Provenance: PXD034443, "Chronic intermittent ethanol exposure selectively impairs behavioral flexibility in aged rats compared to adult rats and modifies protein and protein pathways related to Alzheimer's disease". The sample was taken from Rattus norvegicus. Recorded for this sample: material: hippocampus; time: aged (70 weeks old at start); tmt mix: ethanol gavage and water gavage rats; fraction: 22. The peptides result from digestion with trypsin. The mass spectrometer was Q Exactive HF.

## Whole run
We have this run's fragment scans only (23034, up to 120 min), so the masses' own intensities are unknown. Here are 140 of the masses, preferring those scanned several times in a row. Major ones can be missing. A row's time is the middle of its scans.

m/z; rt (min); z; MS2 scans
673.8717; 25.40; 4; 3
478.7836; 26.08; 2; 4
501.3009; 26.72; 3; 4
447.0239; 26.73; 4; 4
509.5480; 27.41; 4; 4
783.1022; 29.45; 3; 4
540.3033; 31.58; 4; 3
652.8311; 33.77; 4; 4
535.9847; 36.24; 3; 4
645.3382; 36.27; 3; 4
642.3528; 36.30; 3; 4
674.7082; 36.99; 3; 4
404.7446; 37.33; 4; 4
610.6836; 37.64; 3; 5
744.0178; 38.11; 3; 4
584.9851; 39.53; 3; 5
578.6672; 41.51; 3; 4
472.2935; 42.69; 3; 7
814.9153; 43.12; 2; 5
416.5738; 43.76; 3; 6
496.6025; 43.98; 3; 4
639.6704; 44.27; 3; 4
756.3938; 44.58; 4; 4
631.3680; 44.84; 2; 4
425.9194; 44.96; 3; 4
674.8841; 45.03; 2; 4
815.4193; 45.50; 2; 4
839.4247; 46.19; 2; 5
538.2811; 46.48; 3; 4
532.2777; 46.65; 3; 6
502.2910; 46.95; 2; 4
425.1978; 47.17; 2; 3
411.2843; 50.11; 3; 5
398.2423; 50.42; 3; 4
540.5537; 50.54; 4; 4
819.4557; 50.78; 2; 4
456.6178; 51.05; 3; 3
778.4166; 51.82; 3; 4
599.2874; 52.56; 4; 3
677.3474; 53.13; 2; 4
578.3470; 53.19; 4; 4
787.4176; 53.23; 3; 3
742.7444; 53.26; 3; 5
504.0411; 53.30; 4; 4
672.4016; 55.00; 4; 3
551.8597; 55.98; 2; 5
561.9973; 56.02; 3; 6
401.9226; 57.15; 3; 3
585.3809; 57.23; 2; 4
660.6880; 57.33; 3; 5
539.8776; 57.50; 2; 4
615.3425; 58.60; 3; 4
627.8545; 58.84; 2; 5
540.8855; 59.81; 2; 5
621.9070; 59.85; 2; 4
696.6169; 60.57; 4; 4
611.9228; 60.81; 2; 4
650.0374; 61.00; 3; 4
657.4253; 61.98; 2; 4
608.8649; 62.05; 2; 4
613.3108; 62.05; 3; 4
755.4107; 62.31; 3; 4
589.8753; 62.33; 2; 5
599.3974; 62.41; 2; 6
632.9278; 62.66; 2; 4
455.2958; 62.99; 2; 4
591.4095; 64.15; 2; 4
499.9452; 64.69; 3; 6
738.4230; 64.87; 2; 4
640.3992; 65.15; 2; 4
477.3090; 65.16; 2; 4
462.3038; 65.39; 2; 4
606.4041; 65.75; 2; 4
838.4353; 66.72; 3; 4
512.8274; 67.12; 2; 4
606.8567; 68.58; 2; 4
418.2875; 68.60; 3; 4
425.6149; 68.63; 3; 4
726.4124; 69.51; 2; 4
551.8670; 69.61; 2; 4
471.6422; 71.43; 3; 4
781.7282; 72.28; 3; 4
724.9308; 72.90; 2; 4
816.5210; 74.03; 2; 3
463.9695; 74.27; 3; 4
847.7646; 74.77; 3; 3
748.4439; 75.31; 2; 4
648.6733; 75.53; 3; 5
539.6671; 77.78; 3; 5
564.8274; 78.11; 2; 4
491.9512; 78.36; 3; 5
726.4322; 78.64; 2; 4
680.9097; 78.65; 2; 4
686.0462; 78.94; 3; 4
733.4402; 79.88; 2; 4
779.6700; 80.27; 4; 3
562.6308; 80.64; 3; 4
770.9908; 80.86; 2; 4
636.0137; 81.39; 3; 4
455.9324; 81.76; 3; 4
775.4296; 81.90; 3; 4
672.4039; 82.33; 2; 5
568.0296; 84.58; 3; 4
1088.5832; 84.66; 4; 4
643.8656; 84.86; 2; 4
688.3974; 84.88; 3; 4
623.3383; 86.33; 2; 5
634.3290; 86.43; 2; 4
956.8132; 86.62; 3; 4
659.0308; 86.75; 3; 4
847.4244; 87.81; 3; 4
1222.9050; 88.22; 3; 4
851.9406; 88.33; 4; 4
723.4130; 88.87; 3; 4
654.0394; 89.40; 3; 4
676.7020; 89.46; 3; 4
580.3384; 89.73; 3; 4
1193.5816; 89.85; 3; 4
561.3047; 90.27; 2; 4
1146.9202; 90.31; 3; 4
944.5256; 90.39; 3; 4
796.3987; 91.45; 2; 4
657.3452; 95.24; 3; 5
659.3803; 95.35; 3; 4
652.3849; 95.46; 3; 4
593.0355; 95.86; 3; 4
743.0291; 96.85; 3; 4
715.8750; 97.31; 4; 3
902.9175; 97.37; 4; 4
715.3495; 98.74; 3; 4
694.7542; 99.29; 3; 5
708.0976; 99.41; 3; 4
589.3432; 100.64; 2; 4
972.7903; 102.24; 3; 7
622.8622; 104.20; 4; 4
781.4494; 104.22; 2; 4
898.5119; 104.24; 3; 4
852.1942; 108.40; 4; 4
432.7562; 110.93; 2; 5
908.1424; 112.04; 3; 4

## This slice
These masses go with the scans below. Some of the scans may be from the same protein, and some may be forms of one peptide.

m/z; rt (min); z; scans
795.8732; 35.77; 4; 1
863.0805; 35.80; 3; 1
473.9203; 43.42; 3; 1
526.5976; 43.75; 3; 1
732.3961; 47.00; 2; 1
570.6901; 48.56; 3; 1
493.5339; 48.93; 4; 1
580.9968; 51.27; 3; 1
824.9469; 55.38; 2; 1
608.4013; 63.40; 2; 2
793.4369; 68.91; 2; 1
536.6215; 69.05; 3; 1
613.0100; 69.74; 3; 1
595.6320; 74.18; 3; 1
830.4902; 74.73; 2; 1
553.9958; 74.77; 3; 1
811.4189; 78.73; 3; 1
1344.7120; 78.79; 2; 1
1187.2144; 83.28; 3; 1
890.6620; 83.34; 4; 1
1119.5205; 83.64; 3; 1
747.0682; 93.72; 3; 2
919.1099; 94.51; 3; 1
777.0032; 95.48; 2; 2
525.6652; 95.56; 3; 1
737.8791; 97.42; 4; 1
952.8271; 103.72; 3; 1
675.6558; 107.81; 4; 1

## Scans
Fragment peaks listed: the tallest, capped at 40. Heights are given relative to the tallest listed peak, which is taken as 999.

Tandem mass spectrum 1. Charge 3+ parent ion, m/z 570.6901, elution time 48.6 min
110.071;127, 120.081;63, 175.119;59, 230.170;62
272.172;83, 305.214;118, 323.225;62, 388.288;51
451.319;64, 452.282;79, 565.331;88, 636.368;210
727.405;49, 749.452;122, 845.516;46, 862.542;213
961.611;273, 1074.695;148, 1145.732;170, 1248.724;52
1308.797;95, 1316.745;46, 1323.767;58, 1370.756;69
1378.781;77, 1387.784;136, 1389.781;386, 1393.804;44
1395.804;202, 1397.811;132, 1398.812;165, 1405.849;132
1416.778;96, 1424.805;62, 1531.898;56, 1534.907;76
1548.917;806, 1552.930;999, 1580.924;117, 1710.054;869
Assignments:
  175.119 y1 +R
  272.172 y2 +P
  862.542 y5 +GTK[+304.2071]
  961.611 y6 +V
  1074.695 y7 +I
  1145.732 y8 +A
  1308.797 y9 +Y
  565.331 b2 +[+304.2071]-PY
  636.368 b3 +A
  749.452 b4 +I
  845.516 y5-NH3
  1710.054 p
  305.214 cleaved tag
Best match: [+304.2071]-PYAIVGTK[+304.2071]PR, 0.90

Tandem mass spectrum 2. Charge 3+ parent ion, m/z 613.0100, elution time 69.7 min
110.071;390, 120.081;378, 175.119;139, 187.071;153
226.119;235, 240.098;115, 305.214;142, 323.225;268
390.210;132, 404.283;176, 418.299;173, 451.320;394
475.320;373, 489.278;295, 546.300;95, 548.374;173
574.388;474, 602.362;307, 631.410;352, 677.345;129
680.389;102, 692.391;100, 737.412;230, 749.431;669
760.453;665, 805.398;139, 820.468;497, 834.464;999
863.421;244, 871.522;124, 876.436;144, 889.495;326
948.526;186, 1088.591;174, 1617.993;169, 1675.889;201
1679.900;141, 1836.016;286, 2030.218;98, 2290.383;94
Assignments:
  175.119 y1 +R
  390.210 y3 +NT
  489.278 y4 +V
  602.362 y5 +L
  749.431 y6 +F
  820.468 y7 +A
  948.526 y8 +Q
  404.283 b1 +[+304.2071]-V
  475.320 b2 +A
  574.388 b3 +V
  631.410 b4 +G
  760.453 b5 +E
  889.495 b6 +E
  1088.591 b8 +QA
  187.071 int. GE
  120.081 immonium F
  305.214 cleaved tag
Best match: [+304.2071]-VAVGEEQAFLVNTR, 0.99

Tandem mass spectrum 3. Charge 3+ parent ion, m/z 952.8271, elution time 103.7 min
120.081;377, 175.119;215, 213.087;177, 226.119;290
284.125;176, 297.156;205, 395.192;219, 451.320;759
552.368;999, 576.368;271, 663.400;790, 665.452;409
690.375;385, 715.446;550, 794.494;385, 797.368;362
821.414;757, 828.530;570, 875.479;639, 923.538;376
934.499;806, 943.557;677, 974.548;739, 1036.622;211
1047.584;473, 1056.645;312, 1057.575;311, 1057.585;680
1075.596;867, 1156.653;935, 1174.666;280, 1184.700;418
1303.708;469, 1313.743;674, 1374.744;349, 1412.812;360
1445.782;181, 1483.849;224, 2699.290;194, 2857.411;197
Assignments:
  451.320 y1 +K[+304.2071]
  552.368 y2 +T
  665.452 y3 +L
  794.494 y4 +E
  923.538 y5 +E
  1036.622 y6 +L
  120.081 immonium F
Best match: FFQSFPDALIDGDPQAALEELTK[+304.2071], 0.90

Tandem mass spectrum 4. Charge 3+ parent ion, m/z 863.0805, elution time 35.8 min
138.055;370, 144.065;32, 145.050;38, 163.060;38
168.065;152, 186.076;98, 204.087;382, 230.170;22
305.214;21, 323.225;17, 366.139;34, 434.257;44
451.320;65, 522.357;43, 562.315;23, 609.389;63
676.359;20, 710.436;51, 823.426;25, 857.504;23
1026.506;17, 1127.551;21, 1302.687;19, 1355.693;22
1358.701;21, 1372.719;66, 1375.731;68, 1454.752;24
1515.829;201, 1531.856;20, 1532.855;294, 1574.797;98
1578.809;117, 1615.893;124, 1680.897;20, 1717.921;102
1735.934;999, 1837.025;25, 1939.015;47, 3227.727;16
Assignments:
  451.320 y1 +K[+304.2071]
  522.357 y2 +A
  609.389 y3 +S
  710.436 y4 +T
  857.504 y5 +F
  434.257 b1 +[+304.2071]-E
  562.315 b2 +Q
  676.359 b3 +N
  823.426 b4 +F
  138.055 HexNAc fragment
  144.065 HexNAc fragment
  168.065 HexNAc-2H2O
  186.076 HexNAc-H2O
  204.087 HexNAc
  366.139 HexHexNAc
  1532.855 Y0
  1735.934 Y1
  1939.015 Y2
  305.214 cleaved tag
Best match: [+304.2071]-EQN[+1054.3700]FTSAK[+304.2071], 0.90

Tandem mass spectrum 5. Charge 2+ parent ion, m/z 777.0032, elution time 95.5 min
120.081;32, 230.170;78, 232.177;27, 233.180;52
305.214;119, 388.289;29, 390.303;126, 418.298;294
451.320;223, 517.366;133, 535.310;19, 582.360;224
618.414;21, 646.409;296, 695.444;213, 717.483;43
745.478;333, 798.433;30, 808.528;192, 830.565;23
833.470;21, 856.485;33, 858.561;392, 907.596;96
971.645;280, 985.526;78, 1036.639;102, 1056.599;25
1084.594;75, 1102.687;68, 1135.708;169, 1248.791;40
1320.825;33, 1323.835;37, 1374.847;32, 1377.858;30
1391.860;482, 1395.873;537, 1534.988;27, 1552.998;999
Assignments:
  451.320 y1 +K[+304.2071]
  582.360 y2 +M
  695.444 y3 +L
  808.528 y4 +L
  907.596 y5 +V
  1036.639 y6 +E
  1135.708 y7 +V
  418.298 b1 +[+304.2071]-I
  517.366 b2 +V
  646.409 b3 +E
  745.478 b4 +V
  858.561 b5 +L
  971.645 b6 +L
  1102.687 b7 +M
  390.303 a1
  618.414 a3
  717.483 a4
  830.565 a5
  1552.998 p
  305.214 cleaved tag
Best match: [+304.2071]-IVEVLLMK[+304.2071], 0.99

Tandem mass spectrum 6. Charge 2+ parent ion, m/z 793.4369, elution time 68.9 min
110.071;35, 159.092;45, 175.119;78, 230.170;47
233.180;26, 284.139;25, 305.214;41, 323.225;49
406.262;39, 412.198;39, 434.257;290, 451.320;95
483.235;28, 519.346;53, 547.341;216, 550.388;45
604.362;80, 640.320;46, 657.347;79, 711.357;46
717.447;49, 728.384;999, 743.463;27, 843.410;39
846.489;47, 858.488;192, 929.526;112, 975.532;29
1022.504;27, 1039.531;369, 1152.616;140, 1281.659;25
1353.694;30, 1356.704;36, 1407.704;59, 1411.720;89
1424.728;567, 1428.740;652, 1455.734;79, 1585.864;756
Assignments:
  175.119 y1 +R
  657.347 y5
  728.384 y6 +A
  843.410 y7 +D
  1039.531 y9 +PV
  1152.616 y10 +I
  434.257 b1 +[+304.2071]-E
  547.341 b2 +I
  743.463 b4 +PV
  858.488 b5 +D
  929.526 b6 +A
  640.320 y5-NH3
  711.357 y6-NH3
  1022.504 y9-NH3
  406.262 a1
  519.346 a2
  1585.864 p
  284.139 int. PW
  412.198 int. PWQ
  483.235 int. APWQ
  159.092 immonium W
  305.214 cleaved tag
Best match: [+304.2071]-EIPVDAPWQAR, 0.99

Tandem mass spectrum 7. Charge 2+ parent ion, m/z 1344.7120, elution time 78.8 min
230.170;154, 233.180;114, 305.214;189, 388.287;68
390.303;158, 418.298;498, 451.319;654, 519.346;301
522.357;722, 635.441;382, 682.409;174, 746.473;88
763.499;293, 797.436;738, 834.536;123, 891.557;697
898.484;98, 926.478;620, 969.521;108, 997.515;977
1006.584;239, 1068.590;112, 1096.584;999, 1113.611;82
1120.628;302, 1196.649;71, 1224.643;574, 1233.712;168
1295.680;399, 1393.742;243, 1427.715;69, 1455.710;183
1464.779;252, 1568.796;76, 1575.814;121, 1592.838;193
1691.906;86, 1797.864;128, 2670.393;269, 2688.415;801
Assignments:
  451.319 y1 +K[+304.2071]
  522.357 y2 +A
  635.441 y3 +I
  763.499 y4 +Q
  834.536 y5 +A
  891.557 y6 +G
  1006.584 y7 +D
  1120.628 y8 +N
  1233.712 y9 +L
  1393.742 y10 +C[+57.0215]
  1464.779 y11 +A
  1592.838 y12 +Q
  1691.906 y13 +V
  418.298 b1 +[+304.2071]-L
  519.346 b2 +T
  682.409 b3 +Y
  797.436 b4 +D
  926.478 b5 +E
  997.515 b6 +A
  1096.584 b7 +V
  1224.643 b8 +Q
  1295.680 b9 +A
  1455.710 b10 +C[+57.0215]
  1568.796 b11 +L
  1797.864 b13 +ND
  746.473 y4-NH3
  1575.814 y12-NH3
  390.303 a1
  898.484 a5
  969.521 a6
  1068.590 a7
  1196.649 a8
  1427.715 a10
  2688.415 p
  305.214 cleaved tag
Best match: [+304.2071]-LTYDEAVQAC[+57.0215]LNDGAQIAK[+304.2071], 0.99

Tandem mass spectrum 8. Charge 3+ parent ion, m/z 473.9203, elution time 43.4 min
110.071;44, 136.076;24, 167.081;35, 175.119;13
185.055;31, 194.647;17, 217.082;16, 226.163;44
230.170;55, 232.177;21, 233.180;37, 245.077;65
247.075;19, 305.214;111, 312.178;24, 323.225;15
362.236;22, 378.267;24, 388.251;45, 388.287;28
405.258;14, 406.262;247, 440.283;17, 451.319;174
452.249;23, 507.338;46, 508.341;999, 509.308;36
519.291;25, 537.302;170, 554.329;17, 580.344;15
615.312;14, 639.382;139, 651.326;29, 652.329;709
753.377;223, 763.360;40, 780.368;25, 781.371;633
Assignments:
  451.319 y1 +K[+304.2071]
  226.163 y1^2
  508.341 y2 +G
  639.382 y3 +M
  406.262 b1 +[+304.2071]-T
  537.302 b2 +M
  652.329 b3 +D
  781.371 b4 +E
  519.291 b2-H2O
  763.360 b4-H2O
  378.267 a1
  509.308 a2
  753.377 a4
  217.082 int. DE-CO
  245.077 int. DE
  247.075 int. MD
  305.214 cleaved tag
Best match: [+304.2071]-TMDEMGK[+304.2071], 0.99

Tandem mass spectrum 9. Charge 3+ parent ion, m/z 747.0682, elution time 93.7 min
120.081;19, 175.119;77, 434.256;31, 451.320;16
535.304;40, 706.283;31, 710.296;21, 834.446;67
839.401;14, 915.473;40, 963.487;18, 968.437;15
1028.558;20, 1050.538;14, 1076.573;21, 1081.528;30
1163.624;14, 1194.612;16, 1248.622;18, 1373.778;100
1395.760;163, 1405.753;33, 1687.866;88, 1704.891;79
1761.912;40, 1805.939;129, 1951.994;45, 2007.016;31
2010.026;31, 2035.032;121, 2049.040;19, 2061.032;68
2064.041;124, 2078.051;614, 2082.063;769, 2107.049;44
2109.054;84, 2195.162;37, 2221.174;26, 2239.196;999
Assignments:
  175.119 y1 +R
  834.446 y7
  963.487 y8 +E
  1076.573 y9 +L
  1373.778 y12 +ALI
  1704.891 y15 +PPD[+21.9819]
  1805.939 y16 +T
  434.256 b1 +[+304.2071]-E
  535.304 b2 +T
  1050.538 b7
  1163.624 b8 +I
  1405.753 b10 +LE
  1951.994 b15
  1687.866 y15-NH3
  2239.196 p
  120.081 immonium F
Best match: [+304.2071]-ETPPDALILESPFTNIR with a sodium ion in place of a proton (+21.982 Da); the site is not settled, 0.90

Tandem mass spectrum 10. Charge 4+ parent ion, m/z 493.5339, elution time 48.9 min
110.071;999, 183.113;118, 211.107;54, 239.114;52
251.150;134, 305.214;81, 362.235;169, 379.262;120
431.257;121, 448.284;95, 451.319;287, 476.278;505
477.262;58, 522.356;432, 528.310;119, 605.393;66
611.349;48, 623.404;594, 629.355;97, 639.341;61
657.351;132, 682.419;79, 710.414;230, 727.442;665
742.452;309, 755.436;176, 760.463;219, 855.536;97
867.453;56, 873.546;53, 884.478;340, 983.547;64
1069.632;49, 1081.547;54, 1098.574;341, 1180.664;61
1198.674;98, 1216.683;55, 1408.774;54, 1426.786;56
Assignments: none
Best match: unknown

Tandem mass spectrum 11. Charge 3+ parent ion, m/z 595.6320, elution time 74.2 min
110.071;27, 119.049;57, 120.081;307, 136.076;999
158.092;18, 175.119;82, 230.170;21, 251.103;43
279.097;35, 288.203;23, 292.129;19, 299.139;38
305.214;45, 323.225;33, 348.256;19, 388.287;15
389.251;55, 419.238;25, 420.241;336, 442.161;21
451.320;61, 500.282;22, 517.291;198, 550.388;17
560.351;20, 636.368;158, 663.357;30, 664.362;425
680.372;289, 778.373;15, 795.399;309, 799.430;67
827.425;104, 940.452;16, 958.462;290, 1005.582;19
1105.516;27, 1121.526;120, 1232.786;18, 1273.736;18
Assignments:
  175.119 y1 +R
  288.203 y2 +L
  389.251 y3 +T
  680.372 y5 +YQ
  795.399 y6 +D
  958.462 y7 +Y
  1121.526 y8 +Y
  420.241 b1 +[+304.2071]-D
  517.291 b2 +P
  664.362 b3 +F
  827.425 b4 +Y
  1105.516 b6 +YD
  158.092 y1-NH3
  500.282 y4-NH3
  778.373 y6-NH3
  940.452 y7-H2O
  636.368 a3
  799.430 a4
  251.103 int. YD-CO
  279.097 int. YD
  292.129 int. YQ
  442.161 int. YYD
  120.081 immonium F
  136.076 immonium Y
  305.214 cleaved tag
Best match: [+304.2071]-DPFYYDYQTLR, 0.99

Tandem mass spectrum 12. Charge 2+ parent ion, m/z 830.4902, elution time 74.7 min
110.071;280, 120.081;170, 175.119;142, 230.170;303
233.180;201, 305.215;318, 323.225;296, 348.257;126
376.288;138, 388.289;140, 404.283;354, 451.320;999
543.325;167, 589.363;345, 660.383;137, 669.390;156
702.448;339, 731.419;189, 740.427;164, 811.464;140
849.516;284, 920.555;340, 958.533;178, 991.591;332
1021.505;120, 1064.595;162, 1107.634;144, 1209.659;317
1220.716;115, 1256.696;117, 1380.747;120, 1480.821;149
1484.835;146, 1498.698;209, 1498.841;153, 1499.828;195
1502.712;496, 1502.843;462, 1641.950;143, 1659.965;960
Assignments:
  451.320 y1 +K[+304.2071]
  669.390 y2 +W[+31.9898]
  740.427 y3 +A
  811.464 y4 +A
  958.533 y5 +F
  1256.696 y8 +GQI
  404.283 b1 +[+304.2071]-V
  589.363 b3 +GQ
  702.448 b4 +I
  849.516 b5 +F
  920.555 b6 +A
  991.591 b7 +A
  1209.659 b8 +W[+31.9898]
  376.288 a1
  1659.965 p
  120.081 immonium F
  305.215 cleaved tag
Best match: [+304.2071]-VGQIFAAW[+31.9898]K[+304.2071], 0.90

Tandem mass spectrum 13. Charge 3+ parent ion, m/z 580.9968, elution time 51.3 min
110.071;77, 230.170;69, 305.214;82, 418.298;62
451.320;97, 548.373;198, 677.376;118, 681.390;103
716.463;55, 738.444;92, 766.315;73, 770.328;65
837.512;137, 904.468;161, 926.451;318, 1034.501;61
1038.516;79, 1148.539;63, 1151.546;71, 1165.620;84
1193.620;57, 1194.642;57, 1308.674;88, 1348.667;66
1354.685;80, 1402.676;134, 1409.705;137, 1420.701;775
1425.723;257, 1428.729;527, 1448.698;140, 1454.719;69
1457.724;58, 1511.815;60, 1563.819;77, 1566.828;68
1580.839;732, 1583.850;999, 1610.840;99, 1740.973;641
Assignments:
  451.320 y1 +K[+304.2071]
  548.373 y2 +P
  716.463 y4 +PA
  1194.642 y9
  418.298 b1 +[+304.2071]-L
  926.451 b6
  1193.620 b9 +VPA
  1165.620 a9
  1740.973 p
  305.214 cleaved tag
Best match: [+304.2071]-LEGQGDVPAPK[+304.2071] and a sodium ion in place of a proton (+21.982 Da), position not fixed by the fragments, 0.40

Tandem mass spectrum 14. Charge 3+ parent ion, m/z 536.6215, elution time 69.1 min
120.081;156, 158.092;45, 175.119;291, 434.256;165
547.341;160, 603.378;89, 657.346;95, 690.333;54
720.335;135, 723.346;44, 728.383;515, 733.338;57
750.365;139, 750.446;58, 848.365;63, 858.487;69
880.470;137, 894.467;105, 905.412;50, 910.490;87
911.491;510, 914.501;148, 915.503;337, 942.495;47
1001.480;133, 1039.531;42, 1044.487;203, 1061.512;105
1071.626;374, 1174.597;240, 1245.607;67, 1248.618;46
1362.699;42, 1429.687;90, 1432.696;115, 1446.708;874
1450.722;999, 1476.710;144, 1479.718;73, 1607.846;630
Assignments: none
Best match: no confident match

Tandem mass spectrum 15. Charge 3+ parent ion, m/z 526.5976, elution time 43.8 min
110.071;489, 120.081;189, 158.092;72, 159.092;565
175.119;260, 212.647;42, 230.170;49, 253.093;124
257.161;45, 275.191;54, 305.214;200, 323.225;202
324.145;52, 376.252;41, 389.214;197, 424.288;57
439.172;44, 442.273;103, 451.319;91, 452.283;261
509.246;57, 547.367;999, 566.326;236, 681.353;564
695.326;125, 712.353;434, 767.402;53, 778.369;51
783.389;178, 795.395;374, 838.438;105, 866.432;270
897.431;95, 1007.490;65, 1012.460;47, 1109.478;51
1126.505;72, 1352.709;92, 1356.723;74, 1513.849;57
Assignments:
  175.119 y1 +R
  389.214 y3 +DV
  712.353 y5 +WH
  783.389 y6 +A
  897.431 y7 +N
  1012.460 y8 +D
  1126.505 y9 +N
  452.283 b1 +[+304.2071]-F
  566.326 b2 +N
  681.353 b3 +D
  795.395 b4 +N
  866.432 b5 +A
  158.092 y1-NH3
  257.161 y2-NH3
  509.246 y4-NH3
  695.326 y5-NH3
  1109.478 y9-NH3
  778.369 b4-NH3
  424.288 a1
  767.402 a4
  838.438 a5
  253.093 int. HD
  324.145 int. WH
  439.172 int. WHD
  110.071 immonium H
  120.081 immonium F
  159.092 immonium W
  305.214 cleaved tag
Best match: [+304.2071]-FNDNAWHDVR, 0.99

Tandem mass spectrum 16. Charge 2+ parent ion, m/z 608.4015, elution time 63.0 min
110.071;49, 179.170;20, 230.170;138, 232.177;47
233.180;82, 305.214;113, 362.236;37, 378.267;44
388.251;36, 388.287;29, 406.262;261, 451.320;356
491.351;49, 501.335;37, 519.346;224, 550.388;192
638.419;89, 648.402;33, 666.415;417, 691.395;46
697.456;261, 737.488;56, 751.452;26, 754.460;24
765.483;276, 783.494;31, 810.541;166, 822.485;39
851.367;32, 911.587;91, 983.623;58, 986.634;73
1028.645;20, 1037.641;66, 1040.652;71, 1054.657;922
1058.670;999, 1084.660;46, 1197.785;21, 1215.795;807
Assignments: none
Best match: unassigned

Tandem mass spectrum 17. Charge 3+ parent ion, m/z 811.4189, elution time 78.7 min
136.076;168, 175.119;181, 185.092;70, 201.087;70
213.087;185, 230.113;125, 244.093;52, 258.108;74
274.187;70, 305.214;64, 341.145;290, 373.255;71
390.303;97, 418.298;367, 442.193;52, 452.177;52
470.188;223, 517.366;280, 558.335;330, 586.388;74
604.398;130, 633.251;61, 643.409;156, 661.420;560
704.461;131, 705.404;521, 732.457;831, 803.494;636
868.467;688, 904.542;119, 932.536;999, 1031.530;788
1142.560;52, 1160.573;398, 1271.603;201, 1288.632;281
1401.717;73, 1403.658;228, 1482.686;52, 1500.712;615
Assignments:
  175.119 y1 +R
  274.187 y2 +V
  373.255 y3 +V
  558.335 y5 +GQ
  705.404 y6 +F
  868.467 y7 +Y
  1031.530 y8 +Y
  1160.573 y9 +E
  1288.632 y10 +Q
  1403.658 y11 +D
  1500.712 y12 +P
  418.298 b1 +[+304.2071]-I
  517.366 b2 +V
  604.398 b3 +S
  661.420 b4 +G
  732.457 b5 +A
  803.494 b6 +A
  932.536 b7 +E
  1401.717 b11
  1142.560 y9-H2O
  1271.603 y10-NH3
  586.388 b3-H2O
  643.409 b4-H2O
  390.303 a1
  704.461 a5
  904.542 a7
  185.092 int. PD-CO
  201.087 int. AE
  213.087 int. PD
  230.113 int. QE-CO
  244.093 int. DQ
  258.108 int. QE
  341.145 int. PDQ
  470.188 int. EPDQ
  633.251 int. PDQEY
  136.076 immonium Y
  305.214 cleaved tag
Best match: [+304.2071]-IVSGAAEPDQEYYFGQVVR, 0.99

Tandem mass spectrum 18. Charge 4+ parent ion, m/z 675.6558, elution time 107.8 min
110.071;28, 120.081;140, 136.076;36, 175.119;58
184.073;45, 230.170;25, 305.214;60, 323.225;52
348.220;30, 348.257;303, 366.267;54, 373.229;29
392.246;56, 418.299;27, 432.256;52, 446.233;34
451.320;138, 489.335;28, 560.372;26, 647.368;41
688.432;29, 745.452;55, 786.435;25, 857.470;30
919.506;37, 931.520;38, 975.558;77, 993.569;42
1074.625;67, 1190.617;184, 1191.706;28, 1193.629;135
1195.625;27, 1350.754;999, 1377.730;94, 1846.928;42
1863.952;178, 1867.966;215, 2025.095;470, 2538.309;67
Assignments:
  451.320 y1 +K[+304.2071]
  786.435 y4 +STM[+15.9949]
  857.470 y5 +A
  418.299 b1 +[+304.2071]-I
  489.335 b2 +A
  560.372 b3 +A
  688.432 b4 +Q
  745.452 b5 +G
  993.569 b7 +FT
  1191.706 b9 +VV
  975.558 b7-H2O
  1074.625 b8-H2O
  120.081 immonium F
  305.214 cleaved tag
Best match: [+304.2071]-IAAQGFTVVAILLGLAASTM[+15.9949]K[+304.2071], 0.99

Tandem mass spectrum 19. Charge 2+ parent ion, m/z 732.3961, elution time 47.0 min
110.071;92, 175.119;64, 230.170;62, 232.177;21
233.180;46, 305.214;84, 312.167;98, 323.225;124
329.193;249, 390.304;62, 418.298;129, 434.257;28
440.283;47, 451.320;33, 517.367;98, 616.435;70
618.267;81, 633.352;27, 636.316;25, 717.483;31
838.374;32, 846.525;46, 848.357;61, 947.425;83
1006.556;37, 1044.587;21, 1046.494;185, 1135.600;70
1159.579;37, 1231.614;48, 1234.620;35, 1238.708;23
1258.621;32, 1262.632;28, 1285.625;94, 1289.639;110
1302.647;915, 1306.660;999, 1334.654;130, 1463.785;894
Assignments:
  175.119 y1 +R
  329.193 y3 +PG
  618.267 y5 +C[+57.0215]E
  848.357 y7 +TE
  947.425 y8 +V
  1046.494 y9 +V
  418.298 b1 +[+304.2071]-I
  517.367 b2 +V
  616.435 b3 +V
  717.483 b4 +T
  846.525 b5 +E
  1006.556 b6 +C[+57.0215]
  1135.600 b7 +E
  312.167 y3-NH3
  390.304 a1
  1463.785 p
  305.214 cleaved tag
Best match: [+304.2071]-IVVTEC[+57.0215]EPGR, 0.99

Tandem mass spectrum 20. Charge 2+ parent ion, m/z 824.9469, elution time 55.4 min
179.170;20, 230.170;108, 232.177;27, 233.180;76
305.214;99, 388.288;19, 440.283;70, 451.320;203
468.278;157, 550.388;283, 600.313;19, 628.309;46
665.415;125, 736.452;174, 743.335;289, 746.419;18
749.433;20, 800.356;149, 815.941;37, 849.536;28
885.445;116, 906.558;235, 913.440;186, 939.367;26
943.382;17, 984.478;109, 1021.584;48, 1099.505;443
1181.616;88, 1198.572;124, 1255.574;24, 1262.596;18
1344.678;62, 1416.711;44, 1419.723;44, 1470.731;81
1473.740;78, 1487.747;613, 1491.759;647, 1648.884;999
Assignments:
  451.320 y1 +K[+304.2071]
  550.388 y2 +V
  665.415 y3 +D
  736.452 y4 +A
  849.536 y5 +I
  906.558 y6 +G
  1021.584 y7 +D
  1181.616 y8 +C[+57.0215]
  468.278 b1 +[+304.2071]-Y
  628.309 b2 +C[+57.0215]
  743.335 b3 +D
  800.356 b4 +G
  913.440 b5 +I
  984.478 b6 +A
  1099.505 b7 +D
  1198.572 b8 +V
  440.283 a1
  600.313 a2
  885.445 a5
  815.941 p-H2O^2
  1648.884 p
  305.214 cleaved tag
Best match: [+304.2071]-YC[+57.0215]DGIADVK[+304.2071], 0.99

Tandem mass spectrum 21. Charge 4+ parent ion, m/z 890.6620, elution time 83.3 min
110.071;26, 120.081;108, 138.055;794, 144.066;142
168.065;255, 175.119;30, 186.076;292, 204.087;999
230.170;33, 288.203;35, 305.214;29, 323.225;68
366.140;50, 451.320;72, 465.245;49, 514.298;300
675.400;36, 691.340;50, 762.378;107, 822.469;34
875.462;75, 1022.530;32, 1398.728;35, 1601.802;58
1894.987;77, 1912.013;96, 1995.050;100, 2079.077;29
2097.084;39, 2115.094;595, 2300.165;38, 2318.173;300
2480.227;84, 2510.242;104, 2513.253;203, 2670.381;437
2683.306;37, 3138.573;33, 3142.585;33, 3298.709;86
Assignments:
  175.119 y1 +R
  288.203 y2 +L
  514.298 y4 +PE
  675.400 b3 +[+304.2071]-EQL
  822.469 b4 +F
  1398.728 b9
  138.055 HexNAc fragment
  144.066 HexNAc fragment
  168.065 HexNAc-2H2O
  186.076 HexNAc-H2O
  204.087 HexNAc
  366.140 HexHexNAc
  1912.013 Y0
  2115.094 Y1
  2318.173 Y2
  2480.227 Y3
  120.081 immonium F
  305.214 cleaved tag
Best match: [+304.2071]-EQLFFN[+1647.6132]LSDPELR, 0.90

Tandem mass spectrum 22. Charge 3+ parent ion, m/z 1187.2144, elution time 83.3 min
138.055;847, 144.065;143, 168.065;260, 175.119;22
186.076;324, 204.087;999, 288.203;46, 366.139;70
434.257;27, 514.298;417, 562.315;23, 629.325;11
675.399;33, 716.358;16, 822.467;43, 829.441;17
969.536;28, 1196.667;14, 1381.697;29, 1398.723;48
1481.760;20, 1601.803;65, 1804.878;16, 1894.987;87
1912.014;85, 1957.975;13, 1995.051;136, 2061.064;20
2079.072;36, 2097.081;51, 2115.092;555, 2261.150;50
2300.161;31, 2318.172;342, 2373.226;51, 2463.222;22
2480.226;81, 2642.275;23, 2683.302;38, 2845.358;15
Assignments:
  175.119 y1 +R
  288.203 y2 +L
  514.298 y4 +PE
  629.325 y5 +D
  716.358 y6 +S
  829.441 y7 +L
  434.257 b1 +[+304.2071]-E
  562.315 b2 +Q
  675.399 b3 +L
  822.467 b4 +F
  969.536 b5 +F
  1196.667 b7 +NL
  1398.723 b9 +SD
  1381.697 b9-NH3
  138.055 HexNAc fragment
  144.065 HexNAc fragment
  168.065 HexNAc-2H2O
  186.076 HexNAc-H2O
  204.087 HexNAc
  366.139 HexHexNAc
  1912.014 Y0
  2115.092 Y1
  2261.150 Y1+Fuc
  2318.172 Y2
  2480.226 Y3
  2642.275 Y4
Best match: [+304.2071]-EQLFFN[+1647.6132]LSDPELR, 0.90

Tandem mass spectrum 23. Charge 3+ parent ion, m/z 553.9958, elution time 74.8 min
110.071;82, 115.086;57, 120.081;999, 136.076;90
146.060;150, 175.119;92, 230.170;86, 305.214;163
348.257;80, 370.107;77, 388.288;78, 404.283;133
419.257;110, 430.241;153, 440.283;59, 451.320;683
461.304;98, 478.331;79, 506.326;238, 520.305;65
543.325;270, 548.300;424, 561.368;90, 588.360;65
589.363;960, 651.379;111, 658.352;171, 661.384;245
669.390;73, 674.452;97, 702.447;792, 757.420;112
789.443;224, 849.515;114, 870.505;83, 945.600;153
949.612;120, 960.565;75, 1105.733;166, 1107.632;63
The same neutral mass as scan 12, in a different charge state and at about the same time. Shared peaks include scan 12's b1, b3, b4, b5, y1 and y2.
Assignments:
  451.320 y1 +K[+304.2071]
  669.390 y2 +W[+31.9898]
  404.283 b1 +[+304.2071]-V
  461.304 b2 +G
  589.363 b3 +Q
  702.447 b4 +I
  849.515 b5 +F
  651.379 y2-H2O
  561.368 a3
  674.452 a4
  120.081 immonium F
  305.214 cleaved tag
Best match: [+304.2071]-VGQIFAAW[+31.9898]K[+304.2071], 0.85

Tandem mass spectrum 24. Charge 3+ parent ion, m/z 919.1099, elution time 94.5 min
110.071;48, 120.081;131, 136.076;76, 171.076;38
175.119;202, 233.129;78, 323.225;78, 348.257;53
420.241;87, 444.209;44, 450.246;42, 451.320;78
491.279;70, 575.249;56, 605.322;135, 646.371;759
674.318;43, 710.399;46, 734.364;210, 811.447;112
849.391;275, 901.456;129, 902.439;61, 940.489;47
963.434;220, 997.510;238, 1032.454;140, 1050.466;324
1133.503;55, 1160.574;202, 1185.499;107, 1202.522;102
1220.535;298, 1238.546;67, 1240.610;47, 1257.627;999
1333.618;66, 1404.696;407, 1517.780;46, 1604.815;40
Assignments:
  175.119 y1 +R
  450.246 y3 +FQ
  710.399 y5 +FL
  811.447 y6 +T
  940.489 y7 +E
  997.510 y8 +G
  1160.574 y9 +Y
  1257.627 y10 +P
  1404.696 y11 +F
  1517.780 y12 +I
  1604.815 y13 +S
  420.241 b1 +[+304.2071]-D
  491.279 b2 +A
  605.322 b3 +N
  734.364 b4 +E
  849.391 b5 +D
  963.434 b6 +N
  1050.466 b7 +S
  1238.546 b9 +TS
  1240.610 y10-NH3
  1032.454 b7-H2O
  1133.503 b8-H2O
  1220.535 b9-H2O
  1333.618 b10-H2O
  120.081 immonium F
  136.076 immonium Y
Best match: [+304.2071]-DANEDNSTSIFPYGETFLFQR, 0.99

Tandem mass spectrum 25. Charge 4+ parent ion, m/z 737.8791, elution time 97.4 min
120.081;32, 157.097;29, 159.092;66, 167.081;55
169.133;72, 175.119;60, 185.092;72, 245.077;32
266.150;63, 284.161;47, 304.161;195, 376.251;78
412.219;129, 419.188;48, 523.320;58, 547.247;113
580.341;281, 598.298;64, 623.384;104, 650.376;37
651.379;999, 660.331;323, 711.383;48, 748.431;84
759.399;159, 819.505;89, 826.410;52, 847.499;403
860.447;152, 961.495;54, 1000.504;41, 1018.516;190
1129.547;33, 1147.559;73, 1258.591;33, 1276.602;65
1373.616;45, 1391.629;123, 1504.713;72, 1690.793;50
Assignments:
  175.119 y1 +R
  304.161 y2 +E
  419.188 y3 +D
  547.247 y4 +Q
  660.331 y5 +L
  759.399 y6 +V
  860.447 y7 +T
  961.495 y8 +T
  1018.516 y9 +G
  1147.559 y10 +E
  1276.602 y11 +E
  1391.629 y12 +D
  1504.713 y13 +L
  1690.793 y14 +W
  376.251 b1 +[+304.2071]-A
  523.320 b2 +F
  580.341 b3 +G
  651.379 b4 +A
  748.431 b5 +P
  847.499 b6 +V
  1000.504 y9-H2O
  1129.547 y10-H2O
  1258.591 y11-H2O
  1373.616 y12-H2O
  623.384 a4
  819.505 a6
  157.097 int. PS-CO
  167.081 int. PS-H2O
  185.092 int. PS
  245.077 int. DE
  266.150 int. VPS-H2O
  284.161 int. VPS
  412.219 int. PSVQ
  598.298 int. PSVQW
  711.383 int. PSVQWL
  120.081 immonium F
  159.092 immonium W
Best match: [+304.2071]-AFGAPVPSVQWLDEEGTTVLQDER, 0.99

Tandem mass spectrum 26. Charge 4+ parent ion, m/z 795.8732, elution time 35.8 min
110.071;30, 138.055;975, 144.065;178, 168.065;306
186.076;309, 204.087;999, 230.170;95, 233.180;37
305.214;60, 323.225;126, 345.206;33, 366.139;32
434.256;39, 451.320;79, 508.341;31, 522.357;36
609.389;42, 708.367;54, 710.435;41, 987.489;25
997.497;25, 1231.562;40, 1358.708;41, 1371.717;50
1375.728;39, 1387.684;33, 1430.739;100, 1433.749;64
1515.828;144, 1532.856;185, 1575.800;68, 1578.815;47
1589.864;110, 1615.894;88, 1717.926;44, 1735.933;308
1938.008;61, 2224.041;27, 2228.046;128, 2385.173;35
Assignments:
  451.320 y1 +K[+304.2071]
  522.357 y2 +A
  609.389 y3 +S
  710.435 y4 +T
  434.256 b1 +[+304.2071]-E
  138.055 HexNAc fragment
  144.065 HexNAc fragment
  168.065 HexNAc-2H2O
  186.076 HexNAc-H2O
  204.087 HexNAc
  366.139 HexHexNAc
  1532.856 Y0
  1735.933 Y1
  305.214 cleaved tag
Best match: [+304.2071]-EQNFTSAK[+304.2071], glycosylated (about 1648 Da of glycan, composition uncertain), 0.90

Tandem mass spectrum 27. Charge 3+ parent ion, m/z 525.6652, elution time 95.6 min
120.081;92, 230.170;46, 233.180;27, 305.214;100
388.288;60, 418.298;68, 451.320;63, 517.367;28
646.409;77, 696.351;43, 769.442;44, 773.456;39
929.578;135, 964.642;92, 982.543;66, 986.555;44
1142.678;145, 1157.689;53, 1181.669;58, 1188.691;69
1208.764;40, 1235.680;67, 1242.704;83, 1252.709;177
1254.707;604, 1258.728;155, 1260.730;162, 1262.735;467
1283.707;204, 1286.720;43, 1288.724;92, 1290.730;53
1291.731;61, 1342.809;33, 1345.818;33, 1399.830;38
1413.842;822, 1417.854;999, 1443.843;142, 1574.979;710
Assignments: none
Best match: not identified

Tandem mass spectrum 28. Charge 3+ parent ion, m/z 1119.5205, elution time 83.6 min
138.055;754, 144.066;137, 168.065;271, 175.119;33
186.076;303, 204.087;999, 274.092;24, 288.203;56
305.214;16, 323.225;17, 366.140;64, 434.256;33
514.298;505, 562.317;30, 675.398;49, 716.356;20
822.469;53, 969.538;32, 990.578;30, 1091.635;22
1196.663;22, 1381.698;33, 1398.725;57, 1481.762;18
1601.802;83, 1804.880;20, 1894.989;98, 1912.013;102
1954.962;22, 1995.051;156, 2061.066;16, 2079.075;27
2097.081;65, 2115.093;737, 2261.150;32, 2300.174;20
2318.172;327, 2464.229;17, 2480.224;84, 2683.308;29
Assignments:
  175.119 y1 +R
  288.203 y2 +L
  514.298 y4 +PE
  716.356 y6 +SD
  434.256 b1 +[+304.2071]-E
  562.317 b2 +Q
  675.398 b3 +L
  822.469 b4 +F
  969.538 b5 +F
  1196.663 b7 +NL
  1398.725 b9 +SD
  1381.698 b9-NH3
  138.055 HexNAc fragment
  144.066 HexNAc fragment
  168.065 HexNAc-2H2O
  186.076 HexNAc-H2O
  204.087 HexNAc
  366.140 HexHexNAc
  1912.013 Y0
  2115.093 Y1
  2261.150 Y1+Fuc
  2318.172 Y2
  2464.229 Y2+Fuc
  2480.224 Y3
  305.214 cleaved tag
Best match: [+304.2071]-EQLFFN[+1444.5339]LSDPELR, 0.90

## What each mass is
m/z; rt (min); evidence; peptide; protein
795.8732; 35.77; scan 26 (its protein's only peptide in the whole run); [+304.2071]-EQNFTSAK[+304.2071], glycosylated (about 1648 Da of glycan, composition uncertain); Cd47 (rests on one peptide)
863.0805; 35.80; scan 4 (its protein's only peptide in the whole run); [+304.2071]-EQN[+1054.3700]FTSAK[+304.2071]; Cd47 (rests on one peptide)
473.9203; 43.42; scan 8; [+304.2071]-TMDEMGK[+304.2071]; Maoa
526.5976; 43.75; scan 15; [+304.2071]-FNDNAWHDVR; Nrxn2
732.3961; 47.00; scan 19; [+304.2071]-IVVTEC[+57.0215]EPGR; Camkk2
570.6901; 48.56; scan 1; [+304.2071]-PYAIVGTK[+304.2071]PR; -
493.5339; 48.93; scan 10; unknown; -
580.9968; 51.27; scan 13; [+304.2071]-LEGQGDVPAPK[+304.2071] with a sodium ion in place of a proton (+21.982 Da) (unlocalised) (only a guess); Sugt1, if the peptide is right
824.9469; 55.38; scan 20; [+304.2071]-YC[+57.0215]DGIADVK[+304.2071]; Sugt1
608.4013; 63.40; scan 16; unknown; -
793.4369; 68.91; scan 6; [+304.2071]-EIPVDAPWQAR; Maoa
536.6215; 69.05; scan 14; unknown; -
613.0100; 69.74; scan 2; [+304.2071]-VAVGEEQAFLVNTR; Flnc
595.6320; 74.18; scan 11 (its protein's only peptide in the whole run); [+304.2071]-DPFYYDYQTLR; Fxyd6 (rests on one peptide)
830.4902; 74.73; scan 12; [+304.2071]-VGQIFAAW[+31.9898]K[+304.2071]; Hapln1
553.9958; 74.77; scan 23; [+304.2071]-VGQIFAAW[+31.9898]K[+304.2071]; Hapln1
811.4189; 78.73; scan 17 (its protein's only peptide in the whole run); [+304.2071]-IVSGAAEPDQEYYFGQVVR; Cfh (rests on one peptide)
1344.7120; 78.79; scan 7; [+304.2071]-LTYDEAVQAC[+57.0215]LNDGAQIAK[+304.2071]; Hapln1
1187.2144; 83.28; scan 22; [+304.2071]-EQLFFN[+1647.6132]LSDPELR; L1cam
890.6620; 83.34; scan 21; [+304.2071]-EQLFFN[+1647.6132]LSDPELR; L1cam
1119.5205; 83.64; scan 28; [+304.2071]-EQLFFN[+1444.5339]LSDPELR; L1cam
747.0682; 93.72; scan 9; [+304.2071]-ETPPDALILESPFTNIR and a sodium ion in place of a proton (+21.982 Da), position not fixed by the fragments; Abhd12
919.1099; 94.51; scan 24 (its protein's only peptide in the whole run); [+304.2071]-DANEDNSTSIFPYGETFLFQR; Arap2 (rests on one peptide)
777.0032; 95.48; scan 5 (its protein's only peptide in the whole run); [+304.2071]-IVEVLLMK[+304.2071]; Rbmx (rests on one peptide)
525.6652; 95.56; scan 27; unknown; -
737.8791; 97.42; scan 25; [+304.2071]-AFGAPVPSVQWLDEEGTTVLQDER; L1cam
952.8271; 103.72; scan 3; FFQSFPDALIDGDPQAALEELTK[+304.2071]; Sugt1
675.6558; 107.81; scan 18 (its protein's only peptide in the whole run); [+304.2071]-IAAQGFTVVAILLGLAASTM[+15.9949]K[+304.2071]; Higd2a (rests on one peptide)

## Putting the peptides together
- Scans 3 and 20: 2 peptides of Protein SGT1 homolog (Sugt1, B0BN85). These scans cover residues 14-36 and 61-69 of its 336 residues. Scan 13 may belong here too.
- Scans 6 and 8: 2 peptides of Amine oxidase [flavin-containing] A (Maoa, P21396). These scans cover residues 130-147 of its 526 residues.
- Scans 7, 12 and 23: 2 peptides of Hyaluronan and proteoglycan link protein 1 (Hapln1, P03994). These scans cover residues 270-297 of its 354 residues.
- Scans 21, 22, 25 and 28: 2 peptides of Neural cell adhesion molecule L1 (L1cam, Q05695). These scans cover residues 449-472 and 963-975 of its 1259 residues.